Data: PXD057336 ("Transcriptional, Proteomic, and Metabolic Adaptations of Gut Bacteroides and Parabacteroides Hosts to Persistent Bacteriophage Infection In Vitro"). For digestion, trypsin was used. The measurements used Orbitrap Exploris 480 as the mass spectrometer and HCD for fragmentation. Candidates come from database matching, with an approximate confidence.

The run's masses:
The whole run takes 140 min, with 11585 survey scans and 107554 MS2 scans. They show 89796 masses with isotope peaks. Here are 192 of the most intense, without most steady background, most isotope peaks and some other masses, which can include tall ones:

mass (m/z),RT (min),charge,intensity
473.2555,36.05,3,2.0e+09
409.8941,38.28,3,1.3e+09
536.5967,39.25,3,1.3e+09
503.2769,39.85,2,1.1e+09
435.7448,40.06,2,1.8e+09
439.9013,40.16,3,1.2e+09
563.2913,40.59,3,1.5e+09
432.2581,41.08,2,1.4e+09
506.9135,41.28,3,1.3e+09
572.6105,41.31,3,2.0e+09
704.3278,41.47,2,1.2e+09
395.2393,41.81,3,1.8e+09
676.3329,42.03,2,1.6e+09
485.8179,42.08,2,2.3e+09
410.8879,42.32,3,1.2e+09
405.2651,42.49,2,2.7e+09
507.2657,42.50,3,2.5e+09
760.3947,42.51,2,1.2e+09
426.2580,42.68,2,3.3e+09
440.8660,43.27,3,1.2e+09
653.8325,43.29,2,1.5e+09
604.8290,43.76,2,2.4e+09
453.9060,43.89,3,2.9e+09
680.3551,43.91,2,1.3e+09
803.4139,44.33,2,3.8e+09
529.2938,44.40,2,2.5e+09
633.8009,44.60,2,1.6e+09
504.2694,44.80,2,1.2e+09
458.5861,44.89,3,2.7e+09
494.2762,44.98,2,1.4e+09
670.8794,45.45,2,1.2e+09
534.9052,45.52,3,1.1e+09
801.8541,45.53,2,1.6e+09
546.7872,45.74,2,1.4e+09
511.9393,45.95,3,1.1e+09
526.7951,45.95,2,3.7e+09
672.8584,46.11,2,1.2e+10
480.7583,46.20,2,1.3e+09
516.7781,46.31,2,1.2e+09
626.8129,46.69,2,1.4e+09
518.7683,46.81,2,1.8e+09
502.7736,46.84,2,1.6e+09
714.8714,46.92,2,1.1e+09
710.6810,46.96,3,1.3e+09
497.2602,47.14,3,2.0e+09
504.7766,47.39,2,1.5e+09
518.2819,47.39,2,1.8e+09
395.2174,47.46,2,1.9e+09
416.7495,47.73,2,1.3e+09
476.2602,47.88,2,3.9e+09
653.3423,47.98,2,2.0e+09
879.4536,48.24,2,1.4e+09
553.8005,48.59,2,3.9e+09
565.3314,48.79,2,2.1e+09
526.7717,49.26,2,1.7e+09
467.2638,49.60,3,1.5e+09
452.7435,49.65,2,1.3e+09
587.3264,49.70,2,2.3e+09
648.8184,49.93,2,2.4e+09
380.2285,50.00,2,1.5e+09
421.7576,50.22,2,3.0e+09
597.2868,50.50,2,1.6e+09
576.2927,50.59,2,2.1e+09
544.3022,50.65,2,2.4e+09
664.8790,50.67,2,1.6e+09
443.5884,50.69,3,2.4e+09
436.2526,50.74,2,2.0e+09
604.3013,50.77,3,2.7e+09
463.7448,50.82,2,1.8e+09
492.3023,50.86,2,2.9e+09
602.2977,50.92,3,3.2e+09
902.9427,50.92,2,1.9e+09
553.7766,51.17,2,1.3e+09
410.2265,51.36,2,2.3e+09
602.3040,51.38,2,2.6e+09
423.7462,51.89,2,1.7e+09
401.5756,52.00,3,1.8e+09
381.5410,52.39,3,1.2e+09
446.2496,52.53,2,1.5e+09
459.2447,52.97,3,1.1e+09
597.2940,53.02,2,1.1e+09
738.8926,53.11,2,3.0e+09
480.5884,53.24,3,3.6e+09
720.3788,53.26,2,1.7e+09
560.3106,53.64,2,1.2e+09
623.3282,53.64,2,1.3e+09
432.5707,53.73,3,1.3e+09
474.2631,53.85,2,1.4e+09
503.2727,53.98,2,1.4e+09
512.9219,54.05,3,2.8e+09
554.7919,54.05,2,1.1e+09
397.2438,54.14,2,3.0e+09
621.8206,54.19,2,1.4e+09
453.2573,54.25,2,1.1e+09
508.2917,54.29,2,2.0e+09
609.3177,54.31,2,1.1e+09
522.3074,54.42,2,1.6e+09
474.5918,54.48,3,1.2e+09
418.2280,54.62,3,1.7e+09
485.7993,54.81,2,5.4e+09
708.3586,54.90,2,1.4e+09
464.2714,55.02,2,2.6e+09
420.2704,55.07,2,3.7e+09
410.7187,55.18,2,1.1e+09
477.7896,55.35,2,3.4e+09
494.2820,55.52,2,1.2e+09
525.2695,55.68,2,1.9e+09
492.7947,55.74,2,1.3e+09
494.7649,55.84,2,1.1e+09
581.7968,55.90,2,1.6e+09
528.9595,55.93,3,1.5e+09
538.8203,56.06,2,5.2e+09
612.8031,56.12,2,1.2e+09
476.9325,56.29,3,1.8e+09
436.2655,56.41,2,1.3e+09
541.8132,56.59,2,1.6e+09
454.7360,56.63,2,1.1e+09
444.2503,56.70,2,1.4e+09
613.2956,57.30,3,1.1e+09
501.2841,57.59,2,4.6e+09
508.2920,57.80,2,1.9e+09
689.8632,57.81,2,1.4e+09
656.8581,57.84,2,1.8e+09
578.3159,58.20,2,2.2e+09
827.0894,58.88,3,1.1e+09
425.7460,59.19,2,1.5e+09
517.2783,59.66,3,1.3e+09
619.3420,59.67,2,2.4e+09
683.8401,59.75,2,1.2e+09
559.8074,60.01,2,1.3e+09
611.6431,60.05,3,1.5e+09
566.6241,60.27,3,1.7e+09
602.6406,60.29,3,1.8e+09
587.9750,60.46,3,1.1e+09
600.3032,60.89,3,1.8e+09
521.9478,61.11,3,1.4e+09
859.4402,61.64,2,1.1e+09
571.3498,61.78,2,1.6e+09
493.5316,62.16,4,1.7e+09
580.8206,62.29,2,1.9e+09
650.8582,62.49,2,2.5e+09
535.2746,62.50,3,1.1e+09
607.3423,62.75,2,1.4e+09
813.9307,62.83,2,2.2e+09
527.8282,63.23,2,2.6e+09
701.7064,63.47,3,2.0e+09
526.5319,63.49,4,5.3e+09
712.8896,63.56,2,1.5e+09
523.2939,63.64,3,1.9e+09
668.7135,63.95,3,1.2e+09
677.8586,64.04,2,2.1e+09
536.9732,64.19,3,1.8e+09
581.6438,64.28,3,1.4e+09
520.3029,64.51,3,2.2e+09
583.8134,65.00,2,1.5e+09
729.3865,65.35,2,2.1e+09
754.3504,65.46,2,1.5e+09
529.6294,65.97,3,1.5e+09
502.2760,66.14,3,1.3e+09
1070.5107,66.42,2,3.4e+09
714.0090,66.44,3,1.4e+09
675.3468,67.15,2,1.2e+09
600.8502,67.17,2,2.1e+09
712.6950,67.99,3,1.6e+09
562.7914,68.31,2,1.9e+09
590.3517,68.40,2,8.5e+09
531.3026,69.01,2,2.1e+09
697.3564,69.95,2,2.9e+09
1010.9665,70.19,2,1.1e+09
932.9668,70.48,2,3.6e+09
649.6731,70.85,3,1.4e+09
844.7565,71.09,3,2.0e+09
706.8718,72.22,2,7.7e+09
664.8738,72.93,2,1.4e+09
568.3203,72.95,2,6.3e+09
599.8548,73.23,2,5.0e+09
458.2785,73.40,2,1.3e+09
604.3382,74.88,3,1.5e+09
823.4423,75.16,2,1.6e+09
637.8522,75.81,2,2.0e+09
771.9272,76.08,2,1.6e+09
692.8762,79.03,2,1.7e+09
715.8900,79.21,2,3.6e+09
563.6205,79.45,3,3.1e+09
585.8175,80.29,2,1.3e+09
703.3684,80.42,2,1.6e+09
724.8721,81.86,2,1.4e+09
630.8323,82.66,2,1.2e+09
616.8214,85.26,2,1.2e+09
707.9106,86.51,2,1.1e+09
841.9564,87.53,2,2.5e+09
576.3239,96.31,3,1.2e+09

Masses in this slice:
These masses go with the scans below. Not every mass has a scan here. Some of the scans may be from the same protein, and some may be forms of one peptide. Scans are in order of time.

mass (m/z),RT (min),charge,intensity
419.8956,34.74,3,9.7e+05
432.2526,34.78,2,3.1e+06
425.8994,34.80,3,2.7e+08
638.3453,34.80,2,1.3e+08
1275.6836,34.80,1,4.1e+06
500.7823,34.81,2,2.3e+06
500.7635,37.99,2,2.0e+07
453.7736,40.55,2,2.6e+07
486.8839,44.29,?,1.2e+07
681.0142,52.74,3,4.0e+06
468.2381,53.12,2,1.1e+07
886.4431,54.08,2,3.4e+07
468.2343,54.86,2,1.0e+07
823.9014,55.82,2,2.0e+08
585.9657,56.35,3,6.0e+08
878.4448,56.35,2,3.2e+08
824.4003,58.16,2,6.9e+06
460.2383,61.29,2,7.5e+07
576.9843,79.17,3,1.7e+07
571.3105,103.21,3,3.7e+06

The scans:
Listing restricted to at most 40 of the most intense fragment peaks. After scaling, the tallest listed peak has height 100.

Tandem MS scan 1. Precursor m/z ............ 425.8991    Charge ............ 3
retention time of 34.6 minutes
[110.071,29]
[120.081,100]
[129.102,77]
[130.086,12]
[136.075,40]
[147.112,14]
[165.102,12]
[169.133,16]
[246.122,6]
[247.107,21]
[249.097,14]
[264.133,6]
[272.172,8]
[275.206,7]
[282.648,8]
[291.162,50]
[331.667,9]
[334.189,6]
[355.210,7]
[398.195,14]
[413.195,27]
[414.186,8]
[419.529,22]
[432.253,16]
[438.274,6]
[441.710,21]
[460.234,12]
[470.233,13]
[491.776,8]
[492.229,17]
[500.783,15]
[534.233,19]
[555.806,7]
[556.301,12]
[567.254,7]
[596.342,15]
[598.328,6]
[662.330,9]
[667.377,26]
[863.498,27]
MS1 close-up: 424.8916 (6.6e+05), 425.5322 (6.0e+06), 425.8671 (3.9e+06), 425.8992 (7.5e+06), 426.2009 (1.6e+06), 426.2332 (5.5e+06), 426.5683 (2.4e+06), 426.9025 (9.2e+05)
Peptide: FQHPVAGTYKK
Estimated confidence: 0.99
Lower-ranked matches: nothing close
Peak labels:
110.071  imm(H)
120.081  imm(F)
129.102  y1-H2O
130.086  y1-NH3
136.075  imm(Y)
147.112  y1
275.206  y2
334.189  y6²⁺
413.195  b3
432.253  y8²⁺
438.274  y3
491.776  y9-H2O²⁺
492.229  b4-H2O
500.783  y9²⁺
555.806  y10-H2O²⁺
556.301  y10-NH3²⁺
596.342  y5
662.330  b6-H2O
667.377  y6
863.498  y8

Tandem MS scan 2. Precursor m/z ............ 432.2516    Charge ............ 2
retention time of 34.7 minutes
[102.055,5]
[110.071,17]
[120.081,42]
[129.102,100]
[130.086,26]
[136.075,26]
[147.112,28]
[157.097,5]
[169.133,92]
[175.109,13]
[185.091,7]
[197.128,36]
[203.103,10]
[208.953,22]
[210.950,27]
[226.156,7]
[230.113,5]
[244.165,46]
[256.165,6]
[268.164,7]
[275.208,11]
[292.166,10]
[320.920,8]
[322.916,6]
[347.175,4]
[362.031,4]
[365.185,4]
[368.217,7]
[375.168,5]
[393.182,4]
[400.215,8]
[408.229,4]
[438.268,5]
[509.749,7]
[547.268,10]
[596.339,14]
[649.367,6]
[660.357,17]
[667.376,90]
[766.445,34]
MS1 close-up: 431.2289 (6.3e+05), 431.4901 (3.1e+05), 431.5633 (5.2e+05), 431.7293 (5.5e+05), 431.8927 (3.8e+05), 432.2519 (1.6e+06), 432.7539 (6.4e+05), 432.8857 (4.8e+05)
Against scan 1, the neutral mass is about 412.19 Da lighter. The two peak together, so the shorter may have broken off the longer in the ion source. The peaks in common include scan 1's y1, y2, y3, y5 and y6.
Peptide: PVAGTYKK
Estimated confidence: 0.99
Lower-ranked matches: nothing close
Peak labels:
129.102  y1-H2O
130.086  y1-NH3
136.075  imm(Y)
147.112  y1
169.133  a2
197.128  b2
230.113  int. AGT
268.164  b3
275.208  y2
292.166  int. YK
438.268  y3
596.339  y5
649.367  y6-H2O
667.376  y6
766.445  y7

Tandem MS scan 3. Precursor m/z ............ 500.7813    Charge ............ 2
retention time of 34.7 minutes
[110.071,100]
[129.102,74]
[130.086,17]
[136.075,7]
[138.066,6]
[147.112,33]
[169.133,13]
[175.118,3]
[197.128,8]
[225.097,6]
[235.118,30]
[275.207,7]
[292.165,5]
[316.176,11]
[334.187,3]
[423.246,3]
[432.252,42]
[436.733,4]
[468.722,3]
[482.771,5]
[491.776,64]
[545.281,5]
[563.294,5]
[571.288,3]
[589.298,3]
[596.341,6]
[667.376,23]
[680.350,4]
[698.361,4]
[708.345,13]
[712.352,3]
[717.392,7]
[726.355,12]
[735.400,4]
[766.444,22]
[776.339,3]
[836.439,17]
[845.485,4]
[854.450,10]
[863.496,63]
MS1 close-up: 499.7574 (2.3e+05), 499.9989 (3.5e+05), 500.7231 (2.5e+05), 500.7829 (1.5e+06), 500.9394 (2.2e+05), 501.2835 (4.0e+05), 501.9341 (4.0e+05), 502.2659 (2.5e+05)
Compared with scan 2, the neutral mass is about 137.06 Da heavier. The two peak together, so the shorter may have broken off the longer in the ion source. Shared peaks include scan 2's y1, y2, y5, y6 and y7. Moved by the same mass: that scan's b2 to 334.187 (b3 here).
Peptide: HPVAGTYKK
Estimated confidence: 0.99
Lower-ranked matches: nothing close
Peak labels:
110.071  imm(H)
129.102  y1-H2O
130.086  y1-NH3
136.075  imm(Y)
147.112  y1
169.133  int. PV-CO
197.128  int. PV
235.118  b2
275.207  y2
292.165  int. YK
316.176  b3-H2O
334.187  b3
423.246  y8-H2O²⁺
432.252  y8²⁺
491.776  parent-H2O²⁺
545.281  b6-H2O
563.294  b6
589.298  int. PVAGTY
596.341  y5
667.376  y6
698.361  a7
708.345  b7-H2O
726.355  b7
766.444  y7
836.439  b8-H2O
845.485  y8-H2O
854.450  b8
863.496  y8

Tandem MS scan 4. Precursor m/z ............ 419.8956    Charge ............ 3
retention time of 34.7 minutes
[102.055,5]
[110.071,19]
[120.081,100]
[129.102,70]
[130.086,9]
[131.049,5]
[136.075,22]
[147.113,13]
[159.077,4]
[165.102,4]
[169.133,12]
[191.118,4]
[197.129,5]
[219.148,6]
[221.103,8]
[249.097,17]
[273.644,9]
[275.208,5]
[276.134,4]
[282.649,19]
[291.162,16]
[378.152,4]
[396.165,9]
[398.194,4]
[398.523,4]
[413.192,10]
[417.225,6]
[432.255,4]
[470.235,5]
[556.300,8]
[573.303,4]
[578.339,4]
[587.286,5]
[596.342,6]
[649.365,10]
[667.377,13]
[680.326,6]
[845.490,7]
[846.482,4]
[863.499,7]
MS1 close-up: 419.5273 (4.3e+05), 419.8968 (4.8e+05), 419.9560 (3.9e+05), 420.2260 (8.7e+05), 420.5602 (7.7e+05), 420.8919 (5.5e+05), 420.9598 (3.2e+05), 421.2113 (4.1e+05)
Peptide: no confident match

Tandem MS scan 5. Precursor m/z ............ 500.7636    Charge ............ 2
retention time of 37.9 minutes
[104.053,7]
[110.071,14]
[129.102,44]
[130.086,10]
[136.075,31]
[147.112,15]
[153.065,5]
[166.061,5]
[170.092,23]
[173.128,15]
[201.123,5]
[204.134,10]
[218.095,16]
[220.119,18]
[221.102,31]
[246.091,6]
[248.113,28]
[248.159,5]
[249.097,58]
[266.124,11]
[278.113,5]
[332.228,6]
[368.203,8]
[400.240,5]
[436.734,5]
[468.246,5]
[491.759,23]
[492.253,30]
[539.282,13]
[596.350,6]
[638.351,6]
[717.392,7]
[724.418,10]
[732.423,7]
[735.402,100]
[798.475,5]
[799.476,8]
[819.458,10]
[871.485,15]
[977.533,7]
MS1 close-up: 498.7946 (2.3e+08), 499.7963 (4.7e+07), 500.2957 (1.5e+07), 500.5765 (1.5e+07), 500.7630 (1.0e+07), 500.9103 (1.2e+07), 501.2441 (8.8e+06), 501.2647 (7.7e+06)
Peptide: QHPVAGTYK
Estimated confidence: 0.99
Lower-ranked matches: nothing close
Peak labels:
110.071  imm(H)
129.102  y1-H2O
130.086  y1-NH3
136.075  imm(Y)
147.112  y1
248.113  b2-H2O
249.097  b2-NH3
266.124  b2
368.203  y7²⁺
436.734  y8²⁺
468.246  y4
491.759  parent-H2O²⁺
492.253  parent-NH3²⁺
539.282  y5
638.351  y6
717.392  y7-H2O
735.402  y7

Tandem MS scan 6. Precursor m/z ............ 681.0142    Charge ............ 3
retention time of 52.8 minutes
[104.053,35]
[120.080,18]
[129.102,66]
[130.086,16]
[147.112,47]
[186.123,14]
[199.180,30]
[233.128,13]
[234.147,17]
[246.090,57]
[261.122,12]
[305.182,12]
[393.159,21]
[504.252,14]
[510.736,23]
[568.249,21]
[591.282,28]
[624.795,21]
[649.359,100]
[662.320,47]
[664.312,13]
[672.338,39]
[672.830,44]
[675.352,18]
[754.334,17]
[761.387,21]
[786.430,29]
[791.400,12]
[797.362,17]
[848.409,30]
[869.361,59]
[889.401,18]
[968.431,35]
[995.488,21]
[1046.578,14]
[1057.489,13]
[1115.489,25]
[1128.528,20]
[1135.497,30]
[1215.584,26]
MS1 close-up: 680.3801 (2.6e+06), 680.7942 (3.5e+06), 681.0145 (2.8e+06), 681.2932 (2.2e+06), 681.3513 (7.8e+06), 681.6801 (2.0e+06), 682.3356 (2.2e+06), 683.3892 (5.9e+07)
Peptide: ERMLAGKPYFSVASGGGTGR
Estimated confidence: 0.90
Lower-ranked matches: nothing close
Peak labels:
104.053  imm(M)
120.080  imm(F)
504.252  y6
591.282  y7
662.320  y8
761.387  y9
786.430  b7
995.488  y11

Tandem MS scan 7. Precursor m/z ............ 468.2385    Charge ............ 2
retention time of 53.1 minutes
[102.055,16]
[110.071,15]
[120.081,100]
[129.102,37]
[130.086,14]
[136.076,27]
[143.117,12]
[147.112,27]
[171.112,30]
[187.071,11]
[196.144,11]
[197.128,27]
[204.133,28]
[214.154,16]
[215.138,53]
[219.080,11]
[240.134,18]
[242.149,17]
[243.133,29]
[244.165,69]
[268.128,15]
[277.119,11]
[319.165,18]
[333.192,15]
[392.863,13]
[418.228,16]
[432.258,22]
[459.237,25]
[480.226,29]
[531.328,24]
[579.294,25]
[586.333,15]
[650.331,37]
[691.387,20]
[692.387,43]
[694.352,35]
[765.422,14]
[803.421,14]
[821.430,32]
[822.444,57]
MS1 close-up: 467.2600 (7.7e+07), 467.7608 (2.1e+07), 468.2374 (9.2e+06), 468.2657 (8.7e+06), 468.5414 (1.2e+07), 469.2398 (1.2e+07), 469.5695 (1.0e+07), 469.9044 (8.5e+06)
Peptide: EGVAVM[+15.9949]WK
Estimated confidence: 0.99
Lower-ranked matches: nothing close
Peak labels:
102.055  a1
129.102  y1-H2O
130.086  y1-NH3
147.112  y1
187.071  b2
268.128  b3-H2O
333.192  y2
480.226  y3
579.294  y4
586.333  y5-CH4SO
650.331  y5

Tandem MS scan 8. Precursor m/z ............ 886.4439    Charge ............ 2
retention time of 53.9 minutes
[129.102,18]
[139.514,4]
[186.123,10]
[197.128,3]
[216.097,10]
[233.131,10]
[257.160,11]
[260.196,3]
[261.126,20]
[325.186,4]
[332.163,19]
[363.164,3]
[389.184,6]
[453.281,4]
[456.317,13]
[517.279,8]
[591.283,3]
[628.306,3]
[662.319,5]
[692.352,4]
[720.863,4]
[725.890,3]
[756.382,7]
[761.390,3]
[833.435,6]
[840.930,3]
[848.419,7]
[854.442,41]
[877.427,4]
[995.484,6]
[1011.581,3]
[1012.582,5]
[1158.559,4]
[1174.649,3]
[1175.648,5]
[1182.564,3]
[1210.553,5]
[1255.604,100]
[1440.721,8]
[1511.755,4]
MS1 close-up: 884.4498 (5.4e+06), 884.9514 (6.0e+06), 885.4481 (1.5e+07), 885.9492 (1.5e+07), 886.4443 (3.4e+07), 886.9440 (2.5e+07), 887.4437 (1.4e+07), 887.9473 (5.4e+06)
Against scan 6, the neutral mass is about 269.15 Da lighter. Recurring here: scan 6's y7, y8, y9 and y11. Shifted by that mass: that scan's b7 to 517.279 (b5 here).
Peptide: M[+15.9949]LAGKPYFSVASGGGTGR
Estimated confidence: 0.99
Lower-ranked matches: nothing close
Peak labels:
186.123  int. GK
197.128  b2-CH4SO
216.097  int. ASG
233.131  a2
257.160  int. AGK
261.126  b2
325.186  b4-CH4SO
332.163  b3
389.184  b4
453.281  b5-CH4SO
517.279  b5
591.283  y7
628.306  y13²⁺
662.319  y8
692.352  y14²⁺
720.863  y15²⁺
756.382  y16²⁺
761.390  y9
848.419  y10
854.442  parent-CH4SO²⁺
995.484  y11
1158.559  y12
1255.604  y13
1440.721  y15
1511.755  y16

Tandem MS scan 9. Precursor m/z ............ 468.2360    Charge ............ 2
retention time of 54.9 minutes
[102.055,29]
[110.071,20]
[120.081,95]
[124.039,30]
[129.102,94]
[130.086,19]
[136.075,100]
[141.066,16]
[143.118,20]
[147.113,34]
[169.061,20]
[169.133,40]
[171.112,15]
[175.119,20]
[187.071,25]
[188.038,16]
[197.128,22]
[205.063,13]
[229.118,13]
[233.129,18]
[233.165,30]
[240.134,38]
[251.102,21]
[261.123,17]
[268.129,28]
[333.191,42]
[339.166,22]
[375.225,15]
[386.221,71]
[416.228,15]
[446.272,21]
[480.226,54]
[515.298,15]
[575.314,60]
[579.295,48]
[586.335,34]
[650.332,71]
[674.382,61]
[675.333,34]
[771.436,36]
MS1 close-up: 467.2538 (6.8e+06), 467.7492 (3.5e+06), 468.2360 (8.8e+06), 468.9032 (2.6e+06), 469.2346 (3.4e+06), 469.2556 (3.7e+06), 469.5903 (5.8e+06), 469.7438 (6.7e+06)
The same precursor as scan 7, but 2 min later. Recurring here: scan 7's b2, y1, y2, y3, y4 and y5.
Peptide: EGVAVM[+15.9949]WK
Estimated confidence: 0.99
Lower-ranked matches: nothing close
Peak labels:
102.055  a1
129.102  y1-H2O
130.086  y1-NH3
147.113  y1
169.061  b2-H2O
187.071  b2
268.129  b3-H2O
333.191  y2
339.166  b4-H2O
416.228  y3-CH4SO
480.226  y3
515.298  y4-CH4SO
579.295  y4
586.335  y5-CH4SO
650.332  y5

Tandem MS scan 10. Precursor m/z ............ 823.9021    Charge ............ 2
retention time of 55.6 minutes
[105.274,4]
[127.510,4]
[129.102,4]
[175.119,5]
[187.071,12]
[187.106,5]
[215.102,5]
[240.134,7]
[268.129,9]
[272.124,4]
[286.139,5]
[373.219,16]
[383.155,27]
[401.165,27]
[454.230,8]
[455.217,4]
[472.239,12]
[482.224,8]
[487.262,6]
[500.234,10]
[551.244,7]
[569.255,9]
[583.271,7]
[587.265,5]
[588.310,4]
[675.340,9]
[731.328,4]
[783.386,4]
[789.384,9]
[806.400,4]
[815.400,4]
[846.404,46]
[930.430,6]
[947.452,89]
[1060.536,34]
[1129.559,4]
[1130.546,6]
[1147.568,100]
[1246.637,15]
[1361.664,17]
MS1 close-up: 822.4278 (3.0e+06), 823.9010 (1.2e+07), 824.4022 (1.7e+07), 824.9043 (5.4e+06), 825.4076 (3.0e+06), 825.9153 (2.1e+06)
Peptide: EGVDVSITGNSTNPTR
Estimated confidence: 0.99
Lower-ranked matches: nothing close
Peak labels:
175.119  y1
187.071  b2
187.106  int. VS
215.102  int. VD
268.129  b3-H2O
272.124  int. GVD
286.139  b3
373.219  y3
383.155  b4-H2O
401.165  b4
472.239  a5
482.224  b5-H2O
487.262  y4
500.234  b5
569.255  b6-H2O
587.265  b6
588.310  y5
675.340  y6
783.386  b8-H2O
789.384  y7
846.404  y8
930.430  y9-NH3
947.452  y9
1060.536  y10
1129.559  y11-H2O
1130.546  y11-NH3
1147.568  y11
1246.637  y12
1361.664  y13

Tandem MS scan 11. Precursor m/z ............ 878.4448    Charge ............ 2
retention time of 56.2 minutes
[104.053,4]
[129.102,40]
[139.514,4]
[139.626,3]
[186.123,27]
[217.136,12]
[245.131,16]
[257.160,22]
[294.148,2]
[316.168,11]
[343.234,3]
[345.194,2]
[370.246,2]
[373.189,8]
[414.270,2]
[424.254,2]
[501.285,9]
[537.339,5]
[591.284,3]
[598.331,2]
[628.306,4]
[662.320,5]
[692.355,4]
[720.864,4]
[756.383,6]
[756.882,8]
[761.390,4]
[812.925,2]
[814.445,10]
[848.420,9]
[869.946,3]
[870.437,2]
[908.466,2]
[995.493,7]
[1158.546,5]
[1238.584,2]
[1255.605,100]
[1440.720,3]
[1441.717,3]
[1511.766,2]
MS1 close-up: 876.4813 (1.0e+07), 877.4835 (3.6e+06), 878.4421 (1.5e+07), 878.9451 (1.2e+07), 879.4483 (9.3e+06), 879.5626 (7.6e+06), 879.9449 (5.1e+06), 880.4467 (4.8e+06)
Compared with scan 8, this peptide measures about 16.00 Da lighter. Recurring here: that scan's y12, y13, y13²⁺, y14²⁺, y15, y15²⁺, y16 and y16²⁺. Shifted by that mass: that scan's b2 to 245.131, b3 to 316.168, b4 to 373.189, b5 to 501.285.
Peptide: MLAGKPYFSVASGGGTGR
Estimated confidence: 0.99
Lower-ranked matches: nothing close
Peak labels:
104.053  imm(M)
186.123  int. GK
217.136  a2
245.131  b2
257.160  int. AGK
316.168  b3
345.194  a4
370.246  int. LAGK
373.189  b4
501.285  b5
591.284  y7
598.331  b6
628.306  y13²⁺
662.320  y8
692.355  y14²⁺
720.864  y15²⁺
756.383  y16²⁺
756.882  y16²⁺ iso1
812.925  y17²⁺
848.420  y10
908.466  b8
995.493  b9
1158.546  y12
1238.584  y13-NH3
1255.605  y13
1440.720  y15
1441.717  y15 iso1
1511.766  y16

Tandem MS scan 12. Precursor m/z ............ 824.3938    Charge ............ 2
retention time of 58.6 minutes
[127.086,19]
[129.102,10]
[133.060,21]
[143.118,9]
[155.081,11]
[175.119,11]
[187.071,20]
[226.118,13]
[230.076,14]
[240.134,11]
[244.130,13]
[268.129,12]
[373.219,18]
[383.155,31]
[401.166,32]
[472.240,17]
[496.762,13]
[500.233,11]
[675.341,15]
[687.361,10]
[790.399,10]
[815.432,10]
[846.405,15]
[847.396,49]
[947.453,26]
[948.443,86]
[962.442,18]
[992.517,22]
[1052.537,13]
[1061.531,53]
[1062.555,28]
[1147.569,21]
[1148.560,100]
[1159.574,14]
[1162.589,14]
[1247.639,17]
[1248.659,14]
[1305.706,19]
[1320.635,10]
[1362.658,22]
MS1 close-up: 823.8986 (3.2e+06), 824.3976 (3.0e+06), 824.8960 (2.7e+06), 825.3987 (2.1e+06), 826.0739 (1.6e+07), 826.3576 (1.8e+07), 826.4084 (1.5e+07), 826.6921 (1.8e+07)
Compared with scan 10, this peptide measures about 0.98 Da heavier. Recurring here: that scan's b2, b4, b5, y1, y3 and y6. Shifted by that mass: that scan's y8 to 847.396, y9 to 948.443, y10 to 1061.531, y11 to 1148.560, y12 to 1247.639.
Peptide: EGVDVSITGN[+0.9840]STNPTR
Estimated confidence: 0.95
Lower-ranked matches: nothing close
Peak labels:
175.119  y1
187.071  b2
268.129  b3-H2O
373.219  y3
383.155  b4-H2O
401.166  b4
472.240  a5
500.233  b5
675.341  y6
847.396  y8
948.443  y9
1061.531  y10
1148.560  y11
1247.639  y12
1362.658  y13

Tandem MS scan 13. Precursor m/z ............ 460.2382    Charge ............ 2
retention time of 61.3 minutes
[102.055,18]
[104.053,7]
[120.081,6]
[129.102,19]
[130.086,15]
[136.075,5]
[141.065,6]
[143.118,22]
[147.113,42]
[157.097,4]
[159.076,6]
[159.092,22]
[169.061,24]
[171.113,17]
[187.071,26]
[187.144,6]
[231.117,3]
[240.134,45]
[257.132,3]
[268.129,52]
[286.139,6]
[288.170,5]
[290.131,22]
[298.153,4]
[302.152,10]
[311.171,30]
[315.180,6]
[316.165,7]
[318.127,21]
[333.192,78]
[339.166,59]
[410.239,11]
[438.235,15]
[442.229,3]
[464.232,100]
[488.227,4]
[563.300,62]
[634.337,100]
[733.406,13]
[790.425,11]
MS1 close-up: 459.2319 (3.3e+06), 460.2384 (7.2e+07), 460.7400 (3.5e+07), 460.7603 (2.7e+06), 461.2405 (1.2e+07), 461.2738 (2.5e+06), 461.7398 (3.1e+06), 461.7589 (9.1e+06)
Compared with scan 9, the neutral mass is about 16.00 Da lighter. The peaks in common include that scan's b2, y1 and y2. Moved by the same mass: scan 9's y3 to 464.232, y4 to 563.300, y5 to 634.337.
Peptide: EGVAVMWK
Estimated confidence: 0.99
Lower-ranked matches: nothing close
Peak labels:
102.055  a1
104.053  imm(M)
129.102  y1-H2O
130.086  y1-NH3
143.118  int. VA-CO
147.113  y1
157.097  int. GV
159.076  a2
159.092  imm(W)
169.061  b2-H2O
171.113  int. VA
187.071  b2
231.117  int. VM
268.129  b3-H2O
286.139  b3
290.131  int. MW-CO
302.152  int. AVM
315.180  y2-H2O
316.165  y2-NH3
318.127  int. MW
333.192  y2
339.166  b4-H2O
438.235  b5-H2O
464.232  y3
563.300  y4
634.337  y5
733.406  y6
790.425  y7

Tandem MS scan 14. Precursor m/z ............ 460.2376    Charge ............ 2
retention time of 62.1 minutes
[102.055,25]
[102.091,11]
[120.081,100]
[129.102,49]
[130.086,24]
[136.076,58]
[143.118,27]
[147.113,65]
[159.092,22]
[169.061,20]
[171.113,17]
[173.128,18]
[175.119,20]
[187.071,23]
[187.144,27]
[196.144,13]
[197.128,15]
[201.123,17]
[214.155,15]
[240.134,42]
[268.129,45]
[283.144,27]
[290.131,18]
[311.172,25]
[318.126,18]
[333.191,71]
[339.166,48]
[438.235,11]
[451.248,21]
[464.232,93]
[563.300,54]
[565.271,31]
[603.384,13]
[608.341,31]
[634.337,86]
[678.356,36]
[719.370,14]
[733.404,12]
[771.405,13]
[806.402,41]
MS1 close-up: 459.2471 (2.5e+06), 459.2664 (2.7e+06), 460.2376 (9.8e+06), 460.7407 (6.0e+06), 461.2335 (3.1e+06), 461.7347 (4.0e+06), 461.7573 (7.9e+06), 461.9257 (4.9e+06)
The same precursor as scan 13. Recurring here: that scan's b2, y1, y2, y3, y4, y5 and y6.
Peptide: EGVAVMWK
Estimated confidence: 0.99
Lower-ranked matches: nothing close
Peak labels:
102.055  a1
129.102  y1-H2O
130.086  y1-NH3
143.118  int. VA-CO
147.113  y1
159.092  imm(W)
169.061  b2-H2O
171.113  int. VA
187.071  b2
268.129  b3-H2O
290.131  int. MW-CO
318.126  int. MW
333.191  y2
339.166  b4-H2O
438.235  b5-H2O
464.232  y3
563.300  y4
634.337  y5
733.404  y6

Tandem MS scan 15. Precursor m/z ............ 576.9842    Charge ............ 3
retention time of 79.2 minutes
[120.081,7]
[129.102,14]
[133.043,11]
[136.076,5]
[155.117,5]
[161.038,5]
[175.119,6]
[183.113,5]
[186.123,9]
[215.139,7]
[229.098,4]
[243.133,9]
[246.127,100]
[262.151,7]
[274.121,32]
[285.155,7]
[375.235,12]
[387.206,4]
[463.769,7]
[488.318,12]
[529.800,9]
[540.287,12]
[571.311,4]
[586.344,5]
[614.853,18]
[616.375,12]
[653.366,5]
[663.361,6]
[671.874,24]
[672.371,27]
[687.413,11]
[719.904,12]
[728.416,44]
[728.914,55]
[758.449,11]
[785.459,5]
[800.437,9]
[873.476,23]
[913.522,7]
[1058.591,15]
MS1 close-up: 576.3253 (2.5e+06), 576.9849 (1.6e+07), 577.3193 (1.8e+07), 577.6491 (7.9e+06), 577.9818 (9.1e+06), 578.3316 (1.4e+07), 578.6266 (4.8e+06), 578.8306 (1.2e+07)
Peptide: C[+57.0215]ILNGLGKDAAQIISR
Estimated confidence: 0.99
Lower-ranked matches: nothing close
Peak labels:
133.043  a1
175.119  y1
186.123  int. GK
246.127  a2
262.151  y2
274.121  b2
285.155  int. LNG
375.235  y3
387.206  b3
488.318  y4
529.800  y10²⁺
571.311  parent-NH3³⁺
586.344  y11²⁺
614.853  y12²⁺
616.375  y5
663.361  y13-NH3²⁺
671.874  y13²⁺
672.371  y13²⁺ iso1
687.413  y6
719.904  y14-NH3²⁺
728.416  y14²⁺
728.914  y14²⁺ iso1
758.449  y7
873.476  y8
1058.591  y10

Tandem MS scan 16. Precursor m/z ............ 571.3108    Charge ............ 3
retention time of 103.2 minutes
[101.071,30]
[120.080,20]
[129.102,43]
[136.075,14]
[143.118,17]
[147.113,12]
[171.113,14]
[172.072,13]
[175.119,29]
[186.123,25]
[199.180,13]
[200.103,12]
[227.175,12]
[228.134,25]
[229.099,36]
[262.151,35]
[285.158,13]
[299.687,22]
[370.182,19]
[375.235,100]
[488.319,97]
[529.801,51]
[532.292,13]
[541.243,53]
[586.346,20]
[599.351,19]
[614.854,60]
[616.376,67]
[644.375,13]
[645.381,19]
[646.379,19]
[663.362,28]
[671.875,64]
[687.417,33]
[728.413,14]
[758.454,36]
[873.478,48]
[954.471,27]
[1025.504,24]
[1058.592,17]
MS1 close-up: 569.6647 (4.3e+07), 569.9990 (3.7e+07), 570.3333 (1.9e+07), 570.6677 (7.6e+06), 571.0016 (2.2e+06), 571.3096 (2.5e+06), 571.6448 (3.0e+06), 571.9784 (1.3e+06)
Against scan 15, the neutral mass is about 17.02 Da lighter. Recurring here: that scan's y7, y8, y10, y10²⁺, y11²⁺, y12²⁺, y13²⁺ and y14²⁺. Shifted by that mass: scan 15's b3 to 370.182.
Peptide: C[+39.9949]ILNGLGKDAAQIISR
Estimated confidence: 0.75
Lower-ranked matches: nothing close
Peak labels:
101.071  imm(Q)
143.118  int. GL-CO
171.113  int. GL
172.072  int. NG
175.119  y1
186.123  int. GK
199.180  int. IL-CO
200.103  int. AQ
227.175  int. IL
228.134  int. LN
229.099  a2
262.151  y2
285.158  int. LNG
299.687  y5-H2O²⁺
370.182  b3
375.235  y3
488.319  y4
529.801  y10²⁺
541.243  b5
586.346  y11²⁺
599.351  y5-NH3
614.854  y12²⁺
616.376  y5
663.362  y13-NH3²⁺
671.875  y13²⁺
687.417  y6
728.413  y14²⁺
758.454  y7
873.478  y8
954.471  b9
1025.504  b10
1058.592  y10

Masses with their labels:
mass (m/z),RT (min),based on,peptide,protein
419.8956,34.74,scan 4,unknown,-
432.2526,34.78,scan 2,PVAGTYKK,GGGtGRT protein (A0A6N2T2P9)
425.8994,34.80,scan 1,FQHPVAGTYKK,GGGtGRT protein (A0A6N2T2P9)
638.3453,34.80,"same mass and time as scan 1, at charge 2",FQHPVAGTYKK,GGGtGRT protein (A0A6N2T2P9)
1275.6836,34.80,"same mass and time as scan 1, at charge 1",FQHPVAGTYKK,GGGtGRT protein (A0A6N2T2P9)
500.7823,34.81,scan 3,HPVAGTYKK,GGGtGRT protein (A0A6N2T2P9)
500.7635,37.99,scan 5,QHPVAGTYK,GGGtGRT protein (A0A6N2T2P9)
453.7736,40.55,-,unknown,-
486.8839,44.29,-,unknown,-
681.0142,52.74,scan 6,ERMLAGKPYFSVASGGGTGR,GGGtGRT protein (A0A6N2T2P9)
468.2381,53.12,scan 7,EGVAVM[+15.9949]WK,GGGtGRT protein (A0A6N2T2P9)
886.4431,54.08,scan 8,M[+15.9949]LAGKPYFSVASGGGTGR,GGGtGRT protein (A0A6N2T2P9)
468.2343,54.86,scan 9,EGVAVM[+15.9949]WK,GGGtGRT protein (A0A6N2T2P9)
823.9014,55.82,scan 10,EGVDVSITGNSTNPTR,GGGtGRT protein (A0A6N2T2P9)
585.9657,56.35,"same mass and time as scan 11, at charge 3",MLAGKPYFSVASGGGTGR,GGGtGRT protein (A0A6N2T2P9)
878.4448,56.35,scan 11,MLAGKPYFSVASGGGTGR,GGGtGRT protein (A0A6N2T2P9)
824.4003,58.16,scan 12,EGVDVSITGN[+0.9840]STNPTR,GGGtGRT protein (A0A6N2T2P9)
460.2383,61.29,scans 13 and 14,EGVAVMWK,GGGtGRT protein (A0A6N2T2P9)
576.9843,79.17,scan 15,C[+57.0215]ILNGLGKDAAQIISR,GGGtGRT protein (A0A6N2T2P9)
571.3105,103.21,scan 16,C[+39.9949]ILNGLGKDAAQIISR (uncertain),"GGGtGRT protein (A0A6N2T2P9), if the peptide is right"

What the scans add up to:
- Scans 1, 2, 3, 5, 6, 7, 8, 9, 10, 11, 12, 13, 14 and 15: 9 peptides of GGGtGRT protein (BILFYP9_01378, A0A6N2T2P9, Bacteroides intestinalis). These scans cover residues 154-169 and 213-267 of its 336 residues. Scan 16 may belong here too.